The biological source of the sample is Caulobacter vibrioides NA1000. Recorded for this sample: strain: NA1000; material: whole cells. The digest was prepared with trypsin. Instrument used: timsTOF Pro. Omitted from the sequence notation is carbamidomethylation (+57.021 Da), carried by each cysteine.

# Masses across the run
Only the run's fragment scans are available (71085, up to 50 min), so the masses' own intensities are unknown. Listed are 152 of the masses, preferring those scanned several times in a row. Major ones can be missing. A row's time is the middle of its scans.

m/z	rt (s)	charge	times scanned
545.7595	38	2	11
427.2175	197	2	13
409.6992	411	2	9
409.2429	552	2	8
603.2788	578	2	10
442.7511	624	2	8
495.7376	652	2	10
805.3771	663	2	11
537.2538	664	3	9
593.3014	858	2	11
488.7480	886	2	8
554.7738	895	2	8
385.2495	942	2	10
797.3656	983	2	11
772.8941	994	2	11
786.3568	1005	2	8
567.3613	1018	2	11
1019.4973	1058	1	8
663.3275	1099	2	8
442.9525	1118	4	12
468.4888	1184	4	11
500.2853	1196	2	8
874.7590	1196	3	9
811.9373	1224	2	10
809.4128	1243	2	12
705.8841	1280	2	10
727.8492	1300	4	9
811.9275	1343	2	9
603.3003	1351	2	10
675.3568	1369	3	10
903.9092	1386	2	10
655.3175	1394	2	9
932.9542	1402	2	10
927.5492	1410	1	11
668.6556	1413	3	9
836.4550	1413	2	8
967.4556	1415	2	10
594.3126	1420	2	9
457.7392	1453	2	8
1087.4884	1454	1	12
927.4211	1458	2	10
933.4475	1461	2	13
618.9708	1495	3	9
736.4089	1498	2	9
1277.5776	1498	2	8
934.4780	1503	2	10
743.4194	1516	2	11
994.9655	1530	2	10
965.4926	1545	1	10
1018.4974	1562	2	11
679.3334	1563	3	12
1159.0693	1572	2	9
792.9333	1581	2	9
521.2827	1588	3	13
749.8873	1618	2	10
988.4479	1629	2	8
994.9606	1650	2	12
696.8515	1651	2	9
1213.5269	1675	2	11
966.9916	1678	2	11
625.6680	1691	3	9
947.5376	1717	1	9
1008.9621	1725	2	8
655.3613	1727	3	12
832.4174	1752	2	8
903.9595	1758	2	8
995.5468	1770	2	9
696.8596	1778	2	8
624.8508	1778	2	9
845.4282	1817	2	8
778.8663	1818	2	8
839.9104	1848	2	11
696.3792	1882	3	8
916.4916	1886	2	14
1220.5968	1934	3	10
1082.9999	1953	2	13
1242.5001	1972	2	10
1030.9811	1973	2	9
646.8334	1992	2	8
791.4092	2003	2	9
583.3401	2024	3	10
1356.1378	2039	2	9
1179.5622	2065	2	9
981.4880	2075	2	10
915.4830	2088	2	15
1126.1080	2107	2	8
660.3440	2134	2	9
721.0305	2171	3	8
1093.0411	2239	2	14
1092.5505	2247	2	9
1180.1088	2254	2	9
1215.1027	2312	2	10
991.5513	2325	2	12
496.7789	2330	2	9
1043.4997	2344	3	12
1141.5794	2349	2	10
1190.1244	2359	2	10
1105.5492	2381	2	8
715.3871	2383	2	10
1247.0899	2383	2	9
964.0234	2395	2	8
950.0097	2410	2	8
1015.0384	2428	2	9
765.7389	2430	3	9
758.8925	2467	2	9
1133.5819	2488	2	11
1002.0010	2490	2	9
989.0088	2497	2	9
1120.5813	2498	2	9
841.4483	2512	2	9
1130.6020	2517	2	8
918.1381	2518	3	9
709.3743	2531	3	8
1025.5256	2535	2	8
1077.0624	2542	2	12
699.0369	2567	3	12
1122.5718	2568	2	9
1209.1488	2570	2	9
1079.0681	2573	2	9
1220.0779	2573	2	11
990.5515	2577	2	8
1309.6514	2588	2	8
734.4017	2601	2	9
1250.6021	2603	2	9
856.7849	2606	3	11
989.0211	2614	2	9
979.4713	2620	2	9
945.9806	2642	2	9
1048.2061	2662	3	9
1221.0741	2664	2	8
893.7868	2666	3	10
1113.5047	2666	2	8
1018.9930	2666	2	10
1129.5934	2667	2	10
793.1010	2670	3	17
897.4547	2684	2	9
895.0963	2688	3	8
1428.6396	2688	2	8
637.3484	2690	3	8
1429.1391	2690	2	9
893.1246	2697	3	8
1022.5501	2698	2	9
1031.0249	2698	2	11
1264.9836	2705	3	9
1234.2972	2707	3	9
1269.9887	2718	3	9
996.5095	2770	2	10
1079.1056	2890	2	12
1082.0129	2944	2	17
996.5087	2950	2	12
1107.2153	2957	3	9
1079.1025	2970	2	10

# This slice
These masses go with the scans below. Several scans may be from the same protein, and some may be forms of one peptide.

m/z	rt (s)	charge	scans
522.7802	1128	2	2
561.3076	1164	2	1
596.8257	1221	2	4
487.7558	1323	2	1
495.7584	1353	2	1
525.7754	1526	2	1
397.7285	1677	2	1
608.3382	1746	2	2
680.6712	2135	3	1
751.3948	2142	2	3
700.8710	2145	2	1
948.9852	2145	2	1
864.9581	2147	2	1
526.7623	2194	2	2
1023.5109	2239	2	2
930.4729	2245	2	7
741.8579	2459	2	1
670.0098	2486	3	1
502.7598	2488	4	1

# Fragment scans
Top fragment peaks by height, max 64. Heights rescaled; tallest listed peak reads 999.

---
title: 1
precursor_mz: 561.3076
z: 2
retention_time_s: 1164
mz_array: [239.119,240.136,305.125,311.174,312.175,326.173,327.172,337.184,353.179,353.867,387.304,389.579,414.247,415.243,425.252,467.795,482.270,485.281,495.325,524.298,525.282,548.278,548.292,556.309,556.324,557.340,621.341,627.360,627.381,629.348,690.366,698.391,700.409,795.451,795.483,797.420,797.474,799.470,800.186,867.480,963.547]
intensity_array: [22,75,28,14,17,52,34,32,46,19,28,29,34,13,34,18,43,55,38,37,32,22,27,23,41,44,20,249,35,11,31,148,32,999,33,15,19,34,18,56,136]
Assignments:
ion	m/z
y4	414.25
y5 +A	485.28
y6 +A	556.32
y7 +A	627.36
y8 +A	698.39
y9 +P	795.45
y11 +PA	963.55
y11^2	482.27
b4	327.17
b7-H2O	548.28
b9-H2O	690.37
int. APA	240.14
int. APAA	311.17
First choice: SAPAPAAAAAAPR
Estimated confidence: 0.99
Not ruled out: none found
Source protein: Dihydrolipoyllysine-residue succinyltransferase component of 2-oxoglutarate dehydrogenase complex (sucB, A0A0H3C529)

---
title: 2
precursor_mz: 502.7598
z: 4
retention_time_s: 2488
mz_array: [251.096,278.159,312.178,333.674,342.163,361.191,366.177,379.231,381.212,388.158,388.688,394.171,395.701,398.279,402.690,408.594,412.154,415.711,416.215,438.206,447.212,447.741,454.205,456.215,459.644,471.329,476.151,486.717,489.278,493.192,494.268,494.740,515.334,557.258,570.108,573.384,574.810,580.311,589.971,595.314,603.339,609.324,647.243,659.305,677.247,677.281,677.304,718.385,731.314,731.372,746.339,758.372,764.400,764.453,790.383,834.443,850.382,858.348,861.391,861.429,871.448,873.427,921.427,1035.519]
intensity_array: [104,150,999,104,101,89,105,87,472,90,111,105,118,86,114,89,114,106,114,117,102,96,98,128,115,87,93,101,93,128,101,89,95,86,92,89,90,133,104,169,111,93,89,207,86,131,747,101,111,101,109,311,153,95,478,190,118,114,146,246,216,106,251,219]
Assignments:
ion	m/z
y2 +HR	312.18
y5 +SYD	677.30
y6 +L	790.38
y6^2	395.70
y7 +A	861.43
b7	871.45
First choice: IEIRPMMYLALSYDHR
Estimated confidence: 0.90
Not ruled out: none found
Source protein: Dihydrolipoyllysine-residue succinyltransferase component of 2-oxoglutarate dehydrogenase complex (sucB, A0A0H3C529)

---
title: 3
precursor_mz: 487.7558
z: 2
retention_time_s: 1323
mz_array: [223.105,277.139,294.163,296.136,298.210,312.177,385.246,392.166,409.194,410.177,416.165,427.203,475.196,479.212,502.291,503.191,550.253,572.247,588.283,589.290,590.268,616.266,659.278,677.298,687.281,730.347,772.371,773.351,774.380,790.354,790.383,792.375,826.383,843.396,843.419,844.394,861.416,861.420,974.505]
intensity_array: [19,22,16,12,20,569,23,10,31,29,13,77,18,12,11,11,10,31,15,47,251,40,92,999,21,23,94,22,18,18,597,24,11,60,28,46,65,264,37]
Relative to scan 2, this peptide measures about 1033.51 Da lighter. Recurring here: scan 2's y2, y5, y6 and y7.
Assignments:
ion	m/z
y2 +HR	312.18
y3 +D	427.20
y4 +Y	590.27
y5 +S	677.30
y6 +L	790.38
y7 +A	861.42
b3 +LAL	298.21
b4 +S	385.25
y3-H2O	409.19
y3-NH3	410.18
y6-H2O	772.37
y6-NH3	773.35
y7-NH3	844.39
precursor	974.51
int. LSYD	479.21
int. SYDH	503.19
First choice: LALSYDHR
Estimated confidence: 0.99
Not ruled out: none found
Source protein: Dihydrolipoyllysine-residue succinyltransferase component of 2-oxoglutarate dehydrogenase complex (sucB, A0A0H3C529)

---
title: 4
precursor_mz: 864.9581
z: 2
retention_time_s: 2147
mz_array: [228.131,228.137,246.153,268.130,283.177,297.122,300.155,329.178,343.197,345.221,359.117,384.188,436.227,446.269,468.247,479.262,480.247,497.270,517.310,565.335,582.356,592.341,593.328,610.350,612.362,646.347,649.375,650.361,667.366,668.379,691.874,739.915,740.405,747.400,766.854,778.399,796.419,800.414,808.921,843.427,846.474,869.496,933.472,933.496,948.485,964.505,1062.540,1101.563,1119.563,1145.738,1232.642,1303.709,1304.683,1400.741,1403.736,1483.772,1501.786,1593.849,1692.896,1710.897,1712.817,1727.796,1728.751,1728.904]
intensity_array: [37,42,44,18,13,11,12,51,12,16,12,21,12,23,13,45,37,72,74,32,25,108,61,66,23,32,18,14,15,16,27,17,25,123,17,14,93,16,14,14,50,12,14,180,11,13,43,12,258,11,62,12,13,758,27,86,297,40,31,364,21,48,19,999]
Assignments:
ion	m/z
y2 +AR	246.15
y3 +V	345.22
y4 +T	446.27
y5 +A	517.31
y6 +E	646.35
y7 +T	747.40
y8 +V	846.47
y9 +S	933.50
y10 +E	1062.54
y11 +G	1119.56
y12 +L	1232.64
y13 +A	1303.71
y14 +P	1400.74
y15 +T	1501.79
b2 +IN	228.14
b3 +T	329.18
b5 +PA	497.27
b6 +L	610.35
b7 +G	667.37
b8 +E	796.42
b15	1483.77
y11-H2O	1101.56
y14-H2O^2	691.87
b5-H2O	479.26
b5-NH3	480.25
b6-H2O	592.34
b6-NH3	593.33
b7-H2O	649.38
b7-NH3	650.36
b8-H2O	778.40
b10-H2O	964.51
a6	582.36
precursor	1728.90
int. LGE	300.16
int. ATVA	343.20
int. NTPA	384.19
int. PALGE	468.25
First choice: INTPALGESVTEATVAR
Estimated confidence: 0.99
Not ruled out: none found
Source protein: Dihydrolipoyllysine-residue succinyltransferase component of 2-oxoglutarate dehydrogenase complex (sucB, A0A0H3C529)

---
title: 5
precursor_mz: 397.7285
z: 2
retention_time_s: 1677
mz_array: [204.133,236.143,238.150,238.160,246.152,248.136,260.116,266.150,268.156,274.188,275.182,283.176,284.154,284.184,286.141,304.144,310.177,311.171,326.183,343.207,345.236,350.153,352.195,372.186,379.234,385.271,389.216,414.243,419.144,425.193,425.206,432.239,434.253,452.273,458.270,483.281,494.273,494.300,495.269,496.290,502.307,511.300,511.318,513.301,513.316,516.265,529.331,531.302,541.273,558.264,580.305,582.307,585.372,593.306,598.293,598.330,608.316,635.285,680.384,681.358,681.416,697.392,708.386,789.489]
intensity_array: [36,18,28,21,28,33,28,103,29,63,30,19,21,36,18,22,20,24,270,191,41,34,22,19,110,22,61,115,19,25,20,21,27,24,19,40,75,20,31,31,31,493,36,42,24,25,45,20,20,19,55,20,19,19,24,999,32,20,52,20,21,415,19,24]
Assignments:
ion	m/z
y2 +AR	246.15
y3 +P	343.21
y4 +A	414.24
y5 +P	511.30
y6 +S	598.33
y7 +V	697.39
b3 +PVS	284.15
y3-NH3	326.18
y5-NH3	494.27
y6-H2O	580.31
y7-NH3	680.38
b3-H2O	266.15
b6-H2O	531.30
precursor-NH3^2	389.22
First choice: PVSPAPAR
Estimated confidence: 0.99
Not ruled out: none found
Source protein: Dihydrolipoyllysine-residue succinyltransferase component of 2-oxoglutarate dehydrogenase complex (sucB, A0A0H3C529)

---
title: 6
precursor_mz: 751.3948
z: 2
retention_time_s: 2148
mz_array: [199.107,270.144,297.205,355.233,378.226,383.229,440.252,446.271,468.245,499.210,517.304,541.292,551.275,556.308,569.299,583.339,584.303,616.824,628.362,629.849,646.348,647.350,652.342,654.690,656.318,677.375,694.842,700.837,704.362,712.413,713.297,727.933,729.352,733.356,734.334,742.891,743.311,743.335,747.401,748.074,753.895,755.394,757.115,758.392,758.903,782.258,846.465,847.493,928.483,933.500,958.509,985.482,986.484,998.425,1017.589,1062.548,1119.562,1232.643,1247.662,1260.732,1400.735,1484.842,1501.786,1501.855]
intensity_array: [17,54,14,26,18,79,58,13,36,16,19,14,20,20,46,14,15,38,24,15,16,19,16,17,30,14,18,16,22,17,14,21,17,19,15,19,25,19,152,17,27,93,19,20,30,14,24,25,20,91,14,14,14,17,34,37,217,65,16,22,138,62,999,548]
Against scan 4, the neutral mass is about 227.13 Da lighter. Recurring here: scan 4's y6, y7, y8, y9, y10, y11, y12 and y14. Shifted by that mass: that scan's b5 to 270.14 (b3 here), b6 to 383.23 (b4 here), b8 to 569.30 (b6 here).
Assignments:
ion	m/z
y4	446.27
y5 +A	517.30
y6 +E	646.35
y7 +T	747.40
y8 +V	846.47
y9 +S	933.50
y10 +E	1062.55
y11 +G	1119.56
y12 +L	1232.64
y12^2	616.82
y13^2 +A	652.34
y14 +P	1400.74
b2 +TP	199.11
b3 +A	270.14
b4 +L	383.23
b5 +G	440.25
b6 +E	569.30
b7 +S	656.32
b8 +V	755.39
b10 +TE	985.48
b6-H2O	551.28
a4	355.23
precursor-NH3^2	742.89
precursor	1501.79
int. PALGE	468.25
b10+i	986.48
First choice: TPALGESVTEATVAR
Estimated confidence: 0.99
Not ruled out: none found
Source protein: Dihydrolipoyllysine-residue succinyltransferase component of 2-oxoglutarate dehydrogenase complex (sucB, A0A0H3C529)

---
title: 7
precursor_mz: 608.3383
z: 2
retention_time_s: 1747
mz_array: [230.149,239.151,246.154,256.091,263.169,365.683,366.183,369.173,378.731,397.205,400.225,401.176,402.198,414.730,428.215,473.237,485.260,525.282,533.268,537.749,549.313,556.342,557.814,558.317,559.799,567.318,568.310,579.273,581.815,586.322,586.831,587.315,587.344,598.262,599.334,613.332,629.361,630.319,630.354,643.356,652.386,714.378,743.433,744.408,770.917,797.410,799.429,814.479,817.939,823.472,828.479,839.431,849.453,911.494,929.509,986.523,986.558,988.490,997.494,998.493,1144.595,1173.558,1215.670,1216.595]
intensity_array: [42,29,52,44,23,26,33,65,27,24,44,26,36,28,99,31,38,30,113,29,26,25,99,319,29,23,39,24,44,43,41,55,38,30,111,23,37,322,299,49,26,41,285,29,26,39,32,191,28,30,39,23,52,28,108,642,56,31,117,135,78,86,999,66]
Assignments:
ion	m/z
y2 +AR	246.15
y6	630.35
y7 +L	743.43
y8 +A	814.48
y9 +D	929.51
y10 +G	986.52
y11^2 +K	557.81
b2 +TK	230.15
b4 +GD	402.20
b5 +A	473.24
b6 +L	586.32
y6-NH3	613.33
y9-H2O	911.49
y10-NH3^2	485.26
b6-H2O	568.31
b9-H2O	823.47
precursor-H2O^2	599.33
precursor	1215.67
First choice: TKGDALAALEAR
Estimated confidence: 0.99
Not ruled out: none found
Source protein: Dihydrolipoyllysine-residue succinyltransferase component of 2-oxoglutarate dehydrogenase complex (sucB, A0A0H3C529)

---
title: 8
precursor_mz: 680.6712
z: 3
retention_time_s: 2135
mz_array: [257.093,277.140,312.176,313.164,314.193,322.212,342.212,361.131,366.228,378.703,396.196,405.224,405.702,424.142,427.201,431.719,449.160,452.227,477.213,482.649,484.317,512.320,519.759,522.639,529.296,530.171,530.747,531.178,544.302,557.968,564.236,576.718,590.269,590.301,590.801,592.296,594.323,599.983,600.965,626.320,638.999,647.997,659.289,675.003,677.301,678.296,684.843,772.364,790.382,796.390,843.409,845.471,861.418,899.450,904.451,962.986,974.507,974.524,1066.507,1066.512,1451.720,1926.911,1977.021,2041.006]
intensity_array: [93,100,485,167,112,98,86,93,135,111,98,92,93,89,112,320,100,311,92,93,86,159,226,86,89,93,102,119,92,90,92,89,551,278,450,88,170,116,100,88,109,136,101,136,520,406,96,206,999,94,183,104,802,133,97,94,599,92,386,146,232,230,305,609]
Against scan 2, this peptide measures about 31.98 Da heavier. Recurring here: that scan's y2, y5, y6 and y7.
Assignments:
ion	m/z
y2 +HR	312.18
y3 +D	427.20
y4 +Y	590.27
y5 +S	677.30
y6 +L	790.38
y7 +A	861.42
y8 +L	974.51
y14^2	899.45
y15 +E	1926.91
b4	512.32
b6^2 +PM[Oxidation]	378.70
b7^2 +M[Oxidation]	452.23
b8 +Y	1066.51
b9^2 +L	590.30
y5-H2O	659.29
y6-H2O	772.36
y7-H2O	843.41
precursor-NH3^3	675.00
First choice: IEIRPM[Oxidation]M[Oxidation]YLALSYDHR
Estimated confidence: 0.99
Not ruled out: none found
Source protein: Dihydrolipoyllysine-residue succinyltransferase component of 2-oxoglutarate dehydrogenase complex (sucB, A0A0H3C529)

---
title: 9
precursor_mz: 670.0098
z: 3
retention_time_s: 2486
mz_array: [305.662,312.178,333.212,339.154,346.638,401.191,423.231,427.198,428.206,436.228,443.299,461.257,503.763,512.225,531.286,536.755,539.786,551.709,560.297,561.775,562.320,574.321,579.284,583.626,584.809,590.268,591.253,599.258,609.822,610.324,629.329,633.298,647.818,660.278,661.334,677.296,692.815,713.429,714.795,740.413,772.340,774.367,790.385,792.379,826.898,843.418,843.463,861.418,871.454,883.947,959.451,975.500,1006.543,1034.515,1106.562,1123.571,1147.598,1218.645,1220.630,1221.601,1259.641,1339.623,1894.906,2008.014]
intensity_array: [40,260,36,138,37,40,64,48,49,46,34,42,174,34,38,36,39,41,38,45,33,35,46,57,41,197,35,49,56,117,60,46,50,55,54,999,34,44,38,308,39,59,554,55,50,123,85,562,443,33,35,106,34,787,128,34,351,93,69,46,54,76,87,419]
Same neutral mass as scan 2, in a different charge state and at about the same time. Shared peaks include that scan's b7, y2, y5, y6 and y7.
Assignments:
ion	m/z
y2 +HR	312.18
y3 +D	427.20
y4 +Y	590.27
y5 +S	677.30
y5^2	339.15
y6 +L	790.39
y7 +A	861.42
y13^2	826.90
y15 +EI	1894.91
b6	740.41
b7 +M	871.45
b7^2	436.23
b8 +Y	1034.52
b9 +L	1147.60
b10 +A	1218.65
b10^2	609.82
y5-NH3	660.28
y7-H2O	843.42
precursor	2008.01
First choice: IEIRPMMYLALSYDHR
Estimated confidence: 0.99
Not ruled out: none found
Source protein: Dihydrolipoyllysine-residue succinyltransferase component of 2-oxoglutarate dehydrogenase complex (sucB, A0A0H3C529)

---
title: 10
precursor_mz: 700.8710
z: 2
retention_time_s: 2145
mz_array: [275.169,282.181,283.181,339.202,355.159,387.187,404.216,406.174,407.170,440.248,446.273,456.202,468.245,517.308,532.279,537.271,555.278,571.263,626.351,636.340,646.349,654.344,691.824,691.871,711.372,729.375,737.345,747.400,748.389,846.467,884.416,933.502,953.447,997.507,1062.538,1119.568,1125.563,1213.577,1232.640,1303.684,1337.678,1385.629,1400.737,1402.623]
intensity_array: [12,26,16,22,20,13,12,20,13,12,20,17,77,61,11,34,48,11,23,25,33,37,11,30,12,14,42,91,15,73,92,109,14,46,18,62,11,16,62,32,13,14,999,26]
Against scan 6, this peptide measures about 101.05 Da lighter. The peaks in common include scan 6's y5, y6, y7, y8, y9, y10, y11 and y12. Moved by the same mass: that scan's b4 to 282.18 (b3 here), b5 to 339.20 (b4 here), b6 to 468.25 (b5 here), b7 to 555.28 (b6 here), b8 to 654.34 (b7 here).
Assignments:
ion	m/z
y4	446.27
y5 +A	517.31
y6 +E	646.35
y7 +T	747.40
y8 +V	846.47
y9 +S	933.50
y10 +E	1062.54
y11 +G	1119.57
y12 +L	1232.64
y13 +A	1303.68
b3 +PAL	282.18
b4 +G	339.20
b5 +E	468.25
b6 +S	555.28
b7 +V	654.34
b6-H2O	537.27
b7-H2O	636.34
a5	440.25
a7	626.35
precursor-H2O^2	691.87
precursor	1400.74
int. LGES	387.19
First choice: PALGESVTEATVAR
Estimated confidence: 0.99
Not ruled out: none found
Source protein: Dihydrolipoyllysine-residue succinyltransferase component of 2-oxoglutarate dehydrogenase complex (sucB, A0A0H3C529)

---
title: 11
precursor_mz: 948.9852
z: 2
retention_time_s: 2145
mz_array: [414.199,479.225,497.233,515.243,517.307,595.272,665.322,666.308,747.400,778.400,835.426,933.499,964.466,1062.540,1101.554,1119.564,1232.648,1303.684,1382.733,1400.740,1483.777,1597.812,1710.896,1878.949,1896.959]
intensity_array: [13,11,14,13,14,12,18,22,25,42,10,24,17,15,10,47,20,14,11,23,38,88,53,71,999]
Compared with scan 4, the neutral mass is about 168.05 Da heavier. Recurring here: that scan's y5, y7, y9, y10, y11, y12, y13 and y14. Moved by the same mass: that scan's b3 to 497.23 (b5 here), b5 to 665.32 (b7 here), b6 to 778.40 (b8 here), b7 to 835.43 (b9 here), b8 to 964.47 (b10 here).
Assignments:
ion	m/z
y5	517.31
y7 +TE	747.40
y9 +SV	933.50
y10 +E	1062.54
y11 +G	1119.56
y12 +L	1232.65
y13 +A	1303.68
y14 +P	1400.74
y15 +T[Dehydrated]	1483.78
y16 +N	1597.81
y17 +I	1710.90
b4	414.20
b5 +T[Dehydrated]	497.23
b7 +PA	665.32
b8 +L	778.40
b9 +G	835.43
b10 +E	964.47
y11-H2O	1101.55
y14-H2O	1382.73
b5-H2O	479.23
precursor	1896.96
First choice: ADINT[Dehydrated]PALGESVTEATVAR
Estimated confidence: 0.90
Not ruled out: none found
Source protein: Dihydrolipoyllysine-residue succinyltransferase component of 2-oxoglutarate dehydrogenase complex (sucB, A0A0H3C529)

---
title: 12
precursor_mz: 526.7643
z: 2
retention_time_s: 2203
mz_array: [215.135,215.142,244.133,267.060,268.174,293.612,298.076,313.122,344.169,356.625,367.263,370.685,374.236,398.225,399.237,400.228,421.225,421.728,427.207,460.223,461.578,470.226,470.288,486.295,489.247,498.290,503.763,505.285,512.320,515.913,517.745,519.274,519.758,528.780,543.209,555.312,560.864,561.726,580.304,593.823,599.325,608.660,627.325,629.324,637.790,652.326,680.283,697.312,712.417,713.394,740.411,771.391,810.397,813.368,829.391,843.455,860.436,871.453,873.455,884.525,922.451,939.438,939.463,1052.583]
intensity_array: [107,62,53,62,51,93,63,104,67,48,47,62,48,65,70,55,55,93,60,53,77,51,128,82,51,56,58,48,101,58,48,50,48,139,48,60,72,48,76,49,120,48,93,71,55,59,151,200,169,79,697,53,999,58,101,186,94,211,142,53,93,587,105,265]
Assignments:
ion	m/z
y2 +MY	313.12
y5 +RPM	697.31
y6 +I	810.40
y7 +E	939.44
y7^2	470.23
b4	512.32
b6 +PM	740.41
b7 +M	871.45
y5-NH3	680.28
a2	215.14
a6	712.42
a7	843.46
int. EIR	399.24
First choice: IEIRPMMY
Estimated confidence: 0.99
Not ruled out: none found
Source protein: Dihydrolipoyllysine-residue succinyltransferase component of 2-oxoglutarate dehydrogenase complex (sucB, A0A0H3C529)

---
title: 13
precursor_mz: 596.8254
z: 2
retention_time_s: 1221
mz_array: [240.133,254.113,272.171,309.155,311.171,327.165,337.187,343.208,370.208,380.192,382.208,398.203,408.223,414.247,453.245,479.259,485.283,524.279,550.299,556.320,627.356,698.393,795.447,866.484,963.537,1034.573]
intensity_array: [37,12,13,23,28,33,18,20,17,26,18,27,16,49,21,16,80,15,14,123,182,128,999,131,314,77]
Against scan 1, this peptide measures about 71.04 Da heavier. The peaks in common include that scan's y4, y5, y6, y7, y8, y9 and y11. Shifted by that mass: scan 1's b4 to 398.20 (b5 here).
Assignments:
ion	m/z
y2 +PR	272.17
y3 +A	343.21
y4 +A	414.25
y5 +A	485.28
y6 +A	556.32
y7 +A	627.36
y8 +A	698.39
y9 +P	795.45
y10 +A	866.48
y11 +P	963.54
y12 +A	1034.57
b4	327.17
b5 +A	398.20
b4-H2O	309.16
b5-H2O	380.19
a5	370.21
int. APA	240.13
int. APAA	311.17
int. APAP	337.19
int. PAAAA	382.21
int. PAPAA	408.22
int. PAAAAA	453.25
int. PAPAAA	479.26
First choice: ASAPAPAAAAAAPR
Estimated confidence: 0.99
Not ruled out: none found
Source protein: Dihydrolipoyllysine-residue succinyltransferase component of 2-oxoglutarate dehydrogenase complex (sucB, A0A0H3C529)

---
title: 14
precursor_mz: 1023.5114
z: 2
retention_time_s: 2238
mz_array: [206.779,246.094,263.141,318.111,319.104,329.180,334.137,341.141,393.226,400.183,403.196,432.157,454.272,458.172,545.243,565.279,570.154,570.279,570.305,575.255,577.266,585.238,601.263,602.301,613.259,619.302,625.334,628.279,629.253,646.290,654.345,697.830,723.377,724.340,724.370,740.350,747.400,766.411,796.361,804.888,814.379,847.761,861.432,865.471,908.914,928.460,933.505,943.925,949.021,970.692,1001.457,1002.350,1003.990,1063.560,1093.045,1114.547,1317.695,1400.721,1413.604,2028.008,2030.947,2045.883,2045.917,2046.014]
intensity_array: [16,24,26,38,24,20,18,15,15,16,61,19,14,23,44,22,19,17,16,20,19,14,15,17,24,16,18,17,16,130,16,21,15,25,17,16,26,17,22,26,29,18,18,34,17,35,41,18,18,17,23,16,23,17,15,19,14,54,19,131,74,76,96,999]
Against scan 4, the neutral mass is about 317.11 Da heavier. Shared peaks include scan 4's y7, y9 and y14. Shifted by that mass: scan 4's b2 to 545.24 (b5 here), b3 to 646.29 (b6 here), b5 to 814.38 (b8 here).
Assignments:
ion	m/z
y7	747.40
y9 +SV	933.51
y14	1400.72
b3 +MAD	318.11
b5 +IN	545.24
b6 +T	646.29
b8 +PA	814.38
b6-H2O	628.28
b6-NH3	629.25
b8-H2O	796.36
precursor	2046.01
First choice: MADINTPALGESVTEATVAR
Estimated confidence: 0.90
Not ruled out: none found
Source protein: Dihydrolipoyllysine-residue succinyltransferase component of 2-oxoglutarate dehydrogenase complex (sucB, A0A0H3C529)

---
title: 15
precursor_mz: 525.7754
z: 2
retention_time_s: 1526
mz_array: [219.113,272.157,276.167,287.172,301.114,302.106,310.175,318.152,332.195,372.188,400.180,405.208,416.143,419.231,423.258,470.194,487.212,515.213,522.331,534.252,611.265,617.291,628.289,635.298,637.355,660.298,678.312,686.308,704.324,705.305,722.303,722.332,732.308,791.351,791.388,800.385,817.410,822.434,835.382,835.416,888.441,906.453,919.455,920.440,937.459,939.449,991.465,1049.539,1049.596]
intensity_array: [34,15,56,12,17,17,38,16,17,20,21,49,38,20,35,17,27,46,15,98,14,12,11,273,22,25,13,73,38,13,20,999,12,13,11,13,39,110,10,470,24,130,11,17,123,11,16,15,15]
Assignments:
ion	m/z
y2 +YK	310.18
y3 +I	423.26
y4 +V	522.33
y5 +D	637.36
y7 +GQ	822.43
y8 +D	937.46
b6	628.29
y8-H2O	919.46
y8-NH3	920.44
b6-NH3	611.27
First choice: IDGQDVIYK
Estimated confidence: 0.90
Not ruled out: none found
Source protein: Dihydrolipoyllysine-residue succinyltransferase component of 2-oxoglutarate dehydrogenase complex (sucB, A0A0H3C529)

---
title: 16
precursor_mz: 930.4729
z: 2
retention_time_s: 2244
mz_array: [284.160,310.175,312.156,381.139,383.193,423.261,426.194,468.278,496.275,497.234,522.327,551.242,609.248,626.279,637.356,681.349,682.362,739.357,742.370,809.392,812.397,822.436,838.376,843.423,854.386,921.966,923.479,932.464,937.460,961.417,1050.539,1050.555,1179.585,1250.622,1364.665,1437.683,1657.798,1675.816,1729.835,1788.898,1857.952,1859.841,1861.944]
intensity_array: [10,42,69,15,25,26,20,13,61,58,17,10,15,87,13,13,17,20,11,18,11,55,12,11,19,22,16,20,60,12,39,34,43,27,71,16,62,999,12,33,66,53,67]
Against scan 15, the neutral mass is about 809.39 Da heavier. The peaks in common include scan 15's y2, y3, y4, y5, y7 and y8. Moved by the same mass: that scan's b6 to 1437.68 (b14 here).
Assignments:
ion	m/z
y2 +YK	310.18
y3 +I	423.26
y4 +V	522.33
y5 +D	637.36
y7 +GQ	822.44
y8 +D	937.46
y9 +I	1050.54
y10 +E	1179.59
y11 +A	1250.62
y12 +N	1364.67
y15 +PDV	1675.82
y16 +I	1788.90
b5	496.28
b7 +NA	681.35
b9 +EI	923.48
b14	1437.68
y15-H2O	1657.80
a5	468.28
int. PDV	312.16
int. PDVN	426.19
int. PDVNA	497.23
int. PDVNAE	626.28
First choice: AIPDVNAEIDGQDVIYK
Estimated confidence: 0.99
Not ruled out: none found
Source protein: Dihydrolipoyllysine-residue succinyltransferase component of 2-oxoglutarate dehydrogenase complex (sucB, A0A0H3C529)

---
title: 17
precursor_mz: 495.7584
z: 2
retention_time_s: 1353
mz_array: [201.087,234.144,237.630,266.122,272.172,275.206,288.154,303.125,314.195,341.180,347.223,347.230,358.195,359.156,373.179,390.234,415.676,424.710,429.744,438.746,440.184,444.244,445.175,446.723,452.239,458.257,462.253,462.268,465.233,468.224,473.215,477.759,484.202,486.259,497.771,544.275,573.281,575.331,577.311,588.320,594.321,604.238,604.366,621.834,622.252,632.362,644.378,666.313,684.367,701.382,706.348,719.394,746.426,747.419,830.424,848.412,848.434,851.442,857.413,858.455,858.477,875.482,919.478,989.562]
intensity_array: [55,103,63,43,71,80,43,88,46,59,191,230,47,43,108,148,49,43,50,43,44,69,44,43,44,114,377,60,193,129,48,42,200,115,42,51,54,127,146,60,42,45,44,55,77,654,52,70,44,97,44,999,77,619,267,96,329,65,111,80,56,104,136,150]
Assignments:
ion	m/z
y2 +SK	234.14
y3 +L	347.23
y4 +D	462.25
y5 +L	575.33
y6 +G	632.36
y7 +S	719.39
y8 +E	848.43
y9 +A	919.48
b4	359.16
y4-H2O	444.24
y7-H2O	701.38
y8-H2O	830.42
int. AE	201.09
First choice: AAESGLDLSK
Estimated confidence: 0.99
Not ruled out: none found
Source protein: Dihydrolipoyllysine-residue succinyltransferase component of 2-oxoglutarate dehydrogenase complex (sucB, A0A0H3C529)

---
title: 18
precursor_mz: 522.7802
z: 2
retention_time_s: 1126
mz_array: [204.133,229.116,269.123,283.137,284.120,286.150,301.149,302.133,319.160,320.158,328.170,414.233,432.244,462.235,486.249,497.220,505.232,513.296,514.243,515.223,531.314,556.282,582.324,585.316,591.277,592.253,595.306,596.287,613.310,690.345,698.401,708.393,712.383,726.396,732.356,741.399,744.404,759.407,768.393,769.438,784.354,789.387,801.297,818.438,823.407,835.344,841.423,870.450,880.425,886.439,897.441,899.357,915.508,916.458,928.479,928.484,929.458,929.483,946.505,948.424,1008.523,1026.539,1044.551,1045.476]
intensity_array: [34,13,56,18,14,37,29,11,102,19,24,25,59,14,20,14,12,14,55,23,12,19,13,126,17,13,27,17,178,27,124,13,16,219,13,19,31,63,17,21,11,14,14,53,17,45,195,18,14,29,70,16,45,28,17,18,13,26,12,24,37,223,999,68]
Assignments:
ion	m/z
y2 +GK	204.13
y3 +N[Deamidated]	319.16
y4 +I	432.24
y5 +V	531.31
y7 +PM	759.41
y8 +R	915.51
b2 +ER	286.15
b4 +PM	514.24
b5 +V	613.31
b6 +I	726.40
b7 +N[Deamidated]	841.42
y3-H2O	301.15
y3-NH3	302.13
y4-H2O	414.23
b2-NH3	269.12
b4-NH3	497.22
b5-H2O	595.31
b5-NH3	596.29
b7-H2O	823.41
b8-H2O	880.43
a4	486.25
a5	585.32
a6	698.40
precursor	1044.55
int. PMV	328.17
int. PMVIN[Deamidated]	556.28
First choice: ERPMVIN[Deamidated]GK
Estimated confidence: 0.99
Not ruled out: none found
Source protein: Dihydrolipoyllysine-residue succinyltransferase component of 2-oxoglutarate dehydrogenase complex (sucB, A0A0H3C529)

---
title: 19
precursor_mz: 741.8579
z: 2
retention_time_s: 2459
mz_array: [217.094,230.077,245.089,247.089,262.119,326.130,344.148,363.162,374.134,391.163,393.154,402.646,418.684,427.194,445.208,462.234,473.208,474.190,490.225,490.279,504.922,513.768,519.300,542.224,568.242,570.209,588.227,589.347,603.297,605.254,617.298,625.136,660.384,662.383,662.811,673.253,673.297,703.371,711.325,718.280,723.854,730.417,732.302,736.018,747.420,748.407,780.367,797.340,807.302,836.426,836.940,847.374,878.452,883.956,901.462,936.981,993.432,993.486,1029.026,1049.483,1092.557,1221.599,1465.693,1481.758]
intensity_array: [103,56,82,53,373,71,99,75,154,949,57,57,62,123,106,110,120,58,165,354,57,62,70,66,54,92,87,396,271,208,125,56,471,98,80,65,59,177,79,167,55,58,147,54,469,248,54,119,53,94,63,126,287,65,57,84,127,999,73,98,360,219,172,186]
Assignments:
ion	m/z
y4	490.28
y5 +V	589.35
y6 +A	660.38
y7 +S	747.42
y8 +M	878.45
y9 +D	993.49
y10 +V	1092.56
y11 +E	1221.60
b2 +FN	262.12
b3 +E	391.16
b4 +V	490.23
b5 +D	605.25
b9	993.43
b2-NH3	245.09
b3-NH3	374.13
b4-NH3	473.21
b5-NH3	588.23
b6-H2O	718.28
a3	363.16
a4	462.23
First choice: FNEVDMSAVMALR
Estimated confidence: 0.99
Not ruled out: none found
Source protein: Dihydrolipoyllysine-residue succinyltransferase component of 2-oxoglutarate dehydrogenase complex (sucB, A0A0H3C529)

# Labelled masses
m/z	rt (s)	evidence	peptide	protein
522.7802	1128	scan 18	ERPMVIN[Deamidated]GK	sucB
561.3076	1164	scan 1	SAPAPAAAAAAPR	sucB
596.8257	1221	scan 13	ASAPAPAAAAAAPR	sucB
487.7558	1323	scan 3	LALSYDHR	sucB
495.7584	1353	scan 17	AAESGLDLSK	sucB
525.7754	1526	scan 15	IDGQDVIYK	sucB
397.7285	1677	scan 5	PVSPAPAR	sucB
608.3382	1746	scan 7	TKGDALAALEAR	sucB
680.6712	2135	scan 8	IEIRPM[Oxidation]M[Oxidation]YLALSYDHR	sucB
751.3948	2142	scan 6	TPALGESVTEATVAR	sucB
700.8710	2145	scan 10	PALGESVTEATVAR	sucB
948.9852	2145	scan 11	ADINT[Dehydrated]PALGESVTEATVAR	sucB
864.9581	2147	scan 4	INTPALGESVTEATVAR	sucB
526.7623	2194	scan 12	IEIRPMMY	sucB
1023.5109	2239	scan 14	MADINTPALGESVTEATVAR	sucB
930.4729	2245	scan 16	AIPDVNAEIDGQDVIYK	sucB
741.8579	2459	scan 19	FNEVDMSAVMALR	sucB
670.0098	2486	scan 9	IEIRPMMYLALSYDHR	sucB
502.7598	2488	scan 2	IEIRPMMYLALSYDHR	sucB

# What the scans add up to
- Scans 1, 2, 3, 4, 5, 6, 7, 8, 9, 10, 11, 12, 13, 14, 15, 16, 17, 18 and 19: 17 peptides of Dihydrolipoyllysine-residue succinyltransferase component of 2-oxoglutarate dehydrogenase complex (sucB, A0A0H3C529). These scans cover residues 1-20, 113-120, 122-131, 142-167, 202-214, 245-261 and 350-374 of its 402 residues.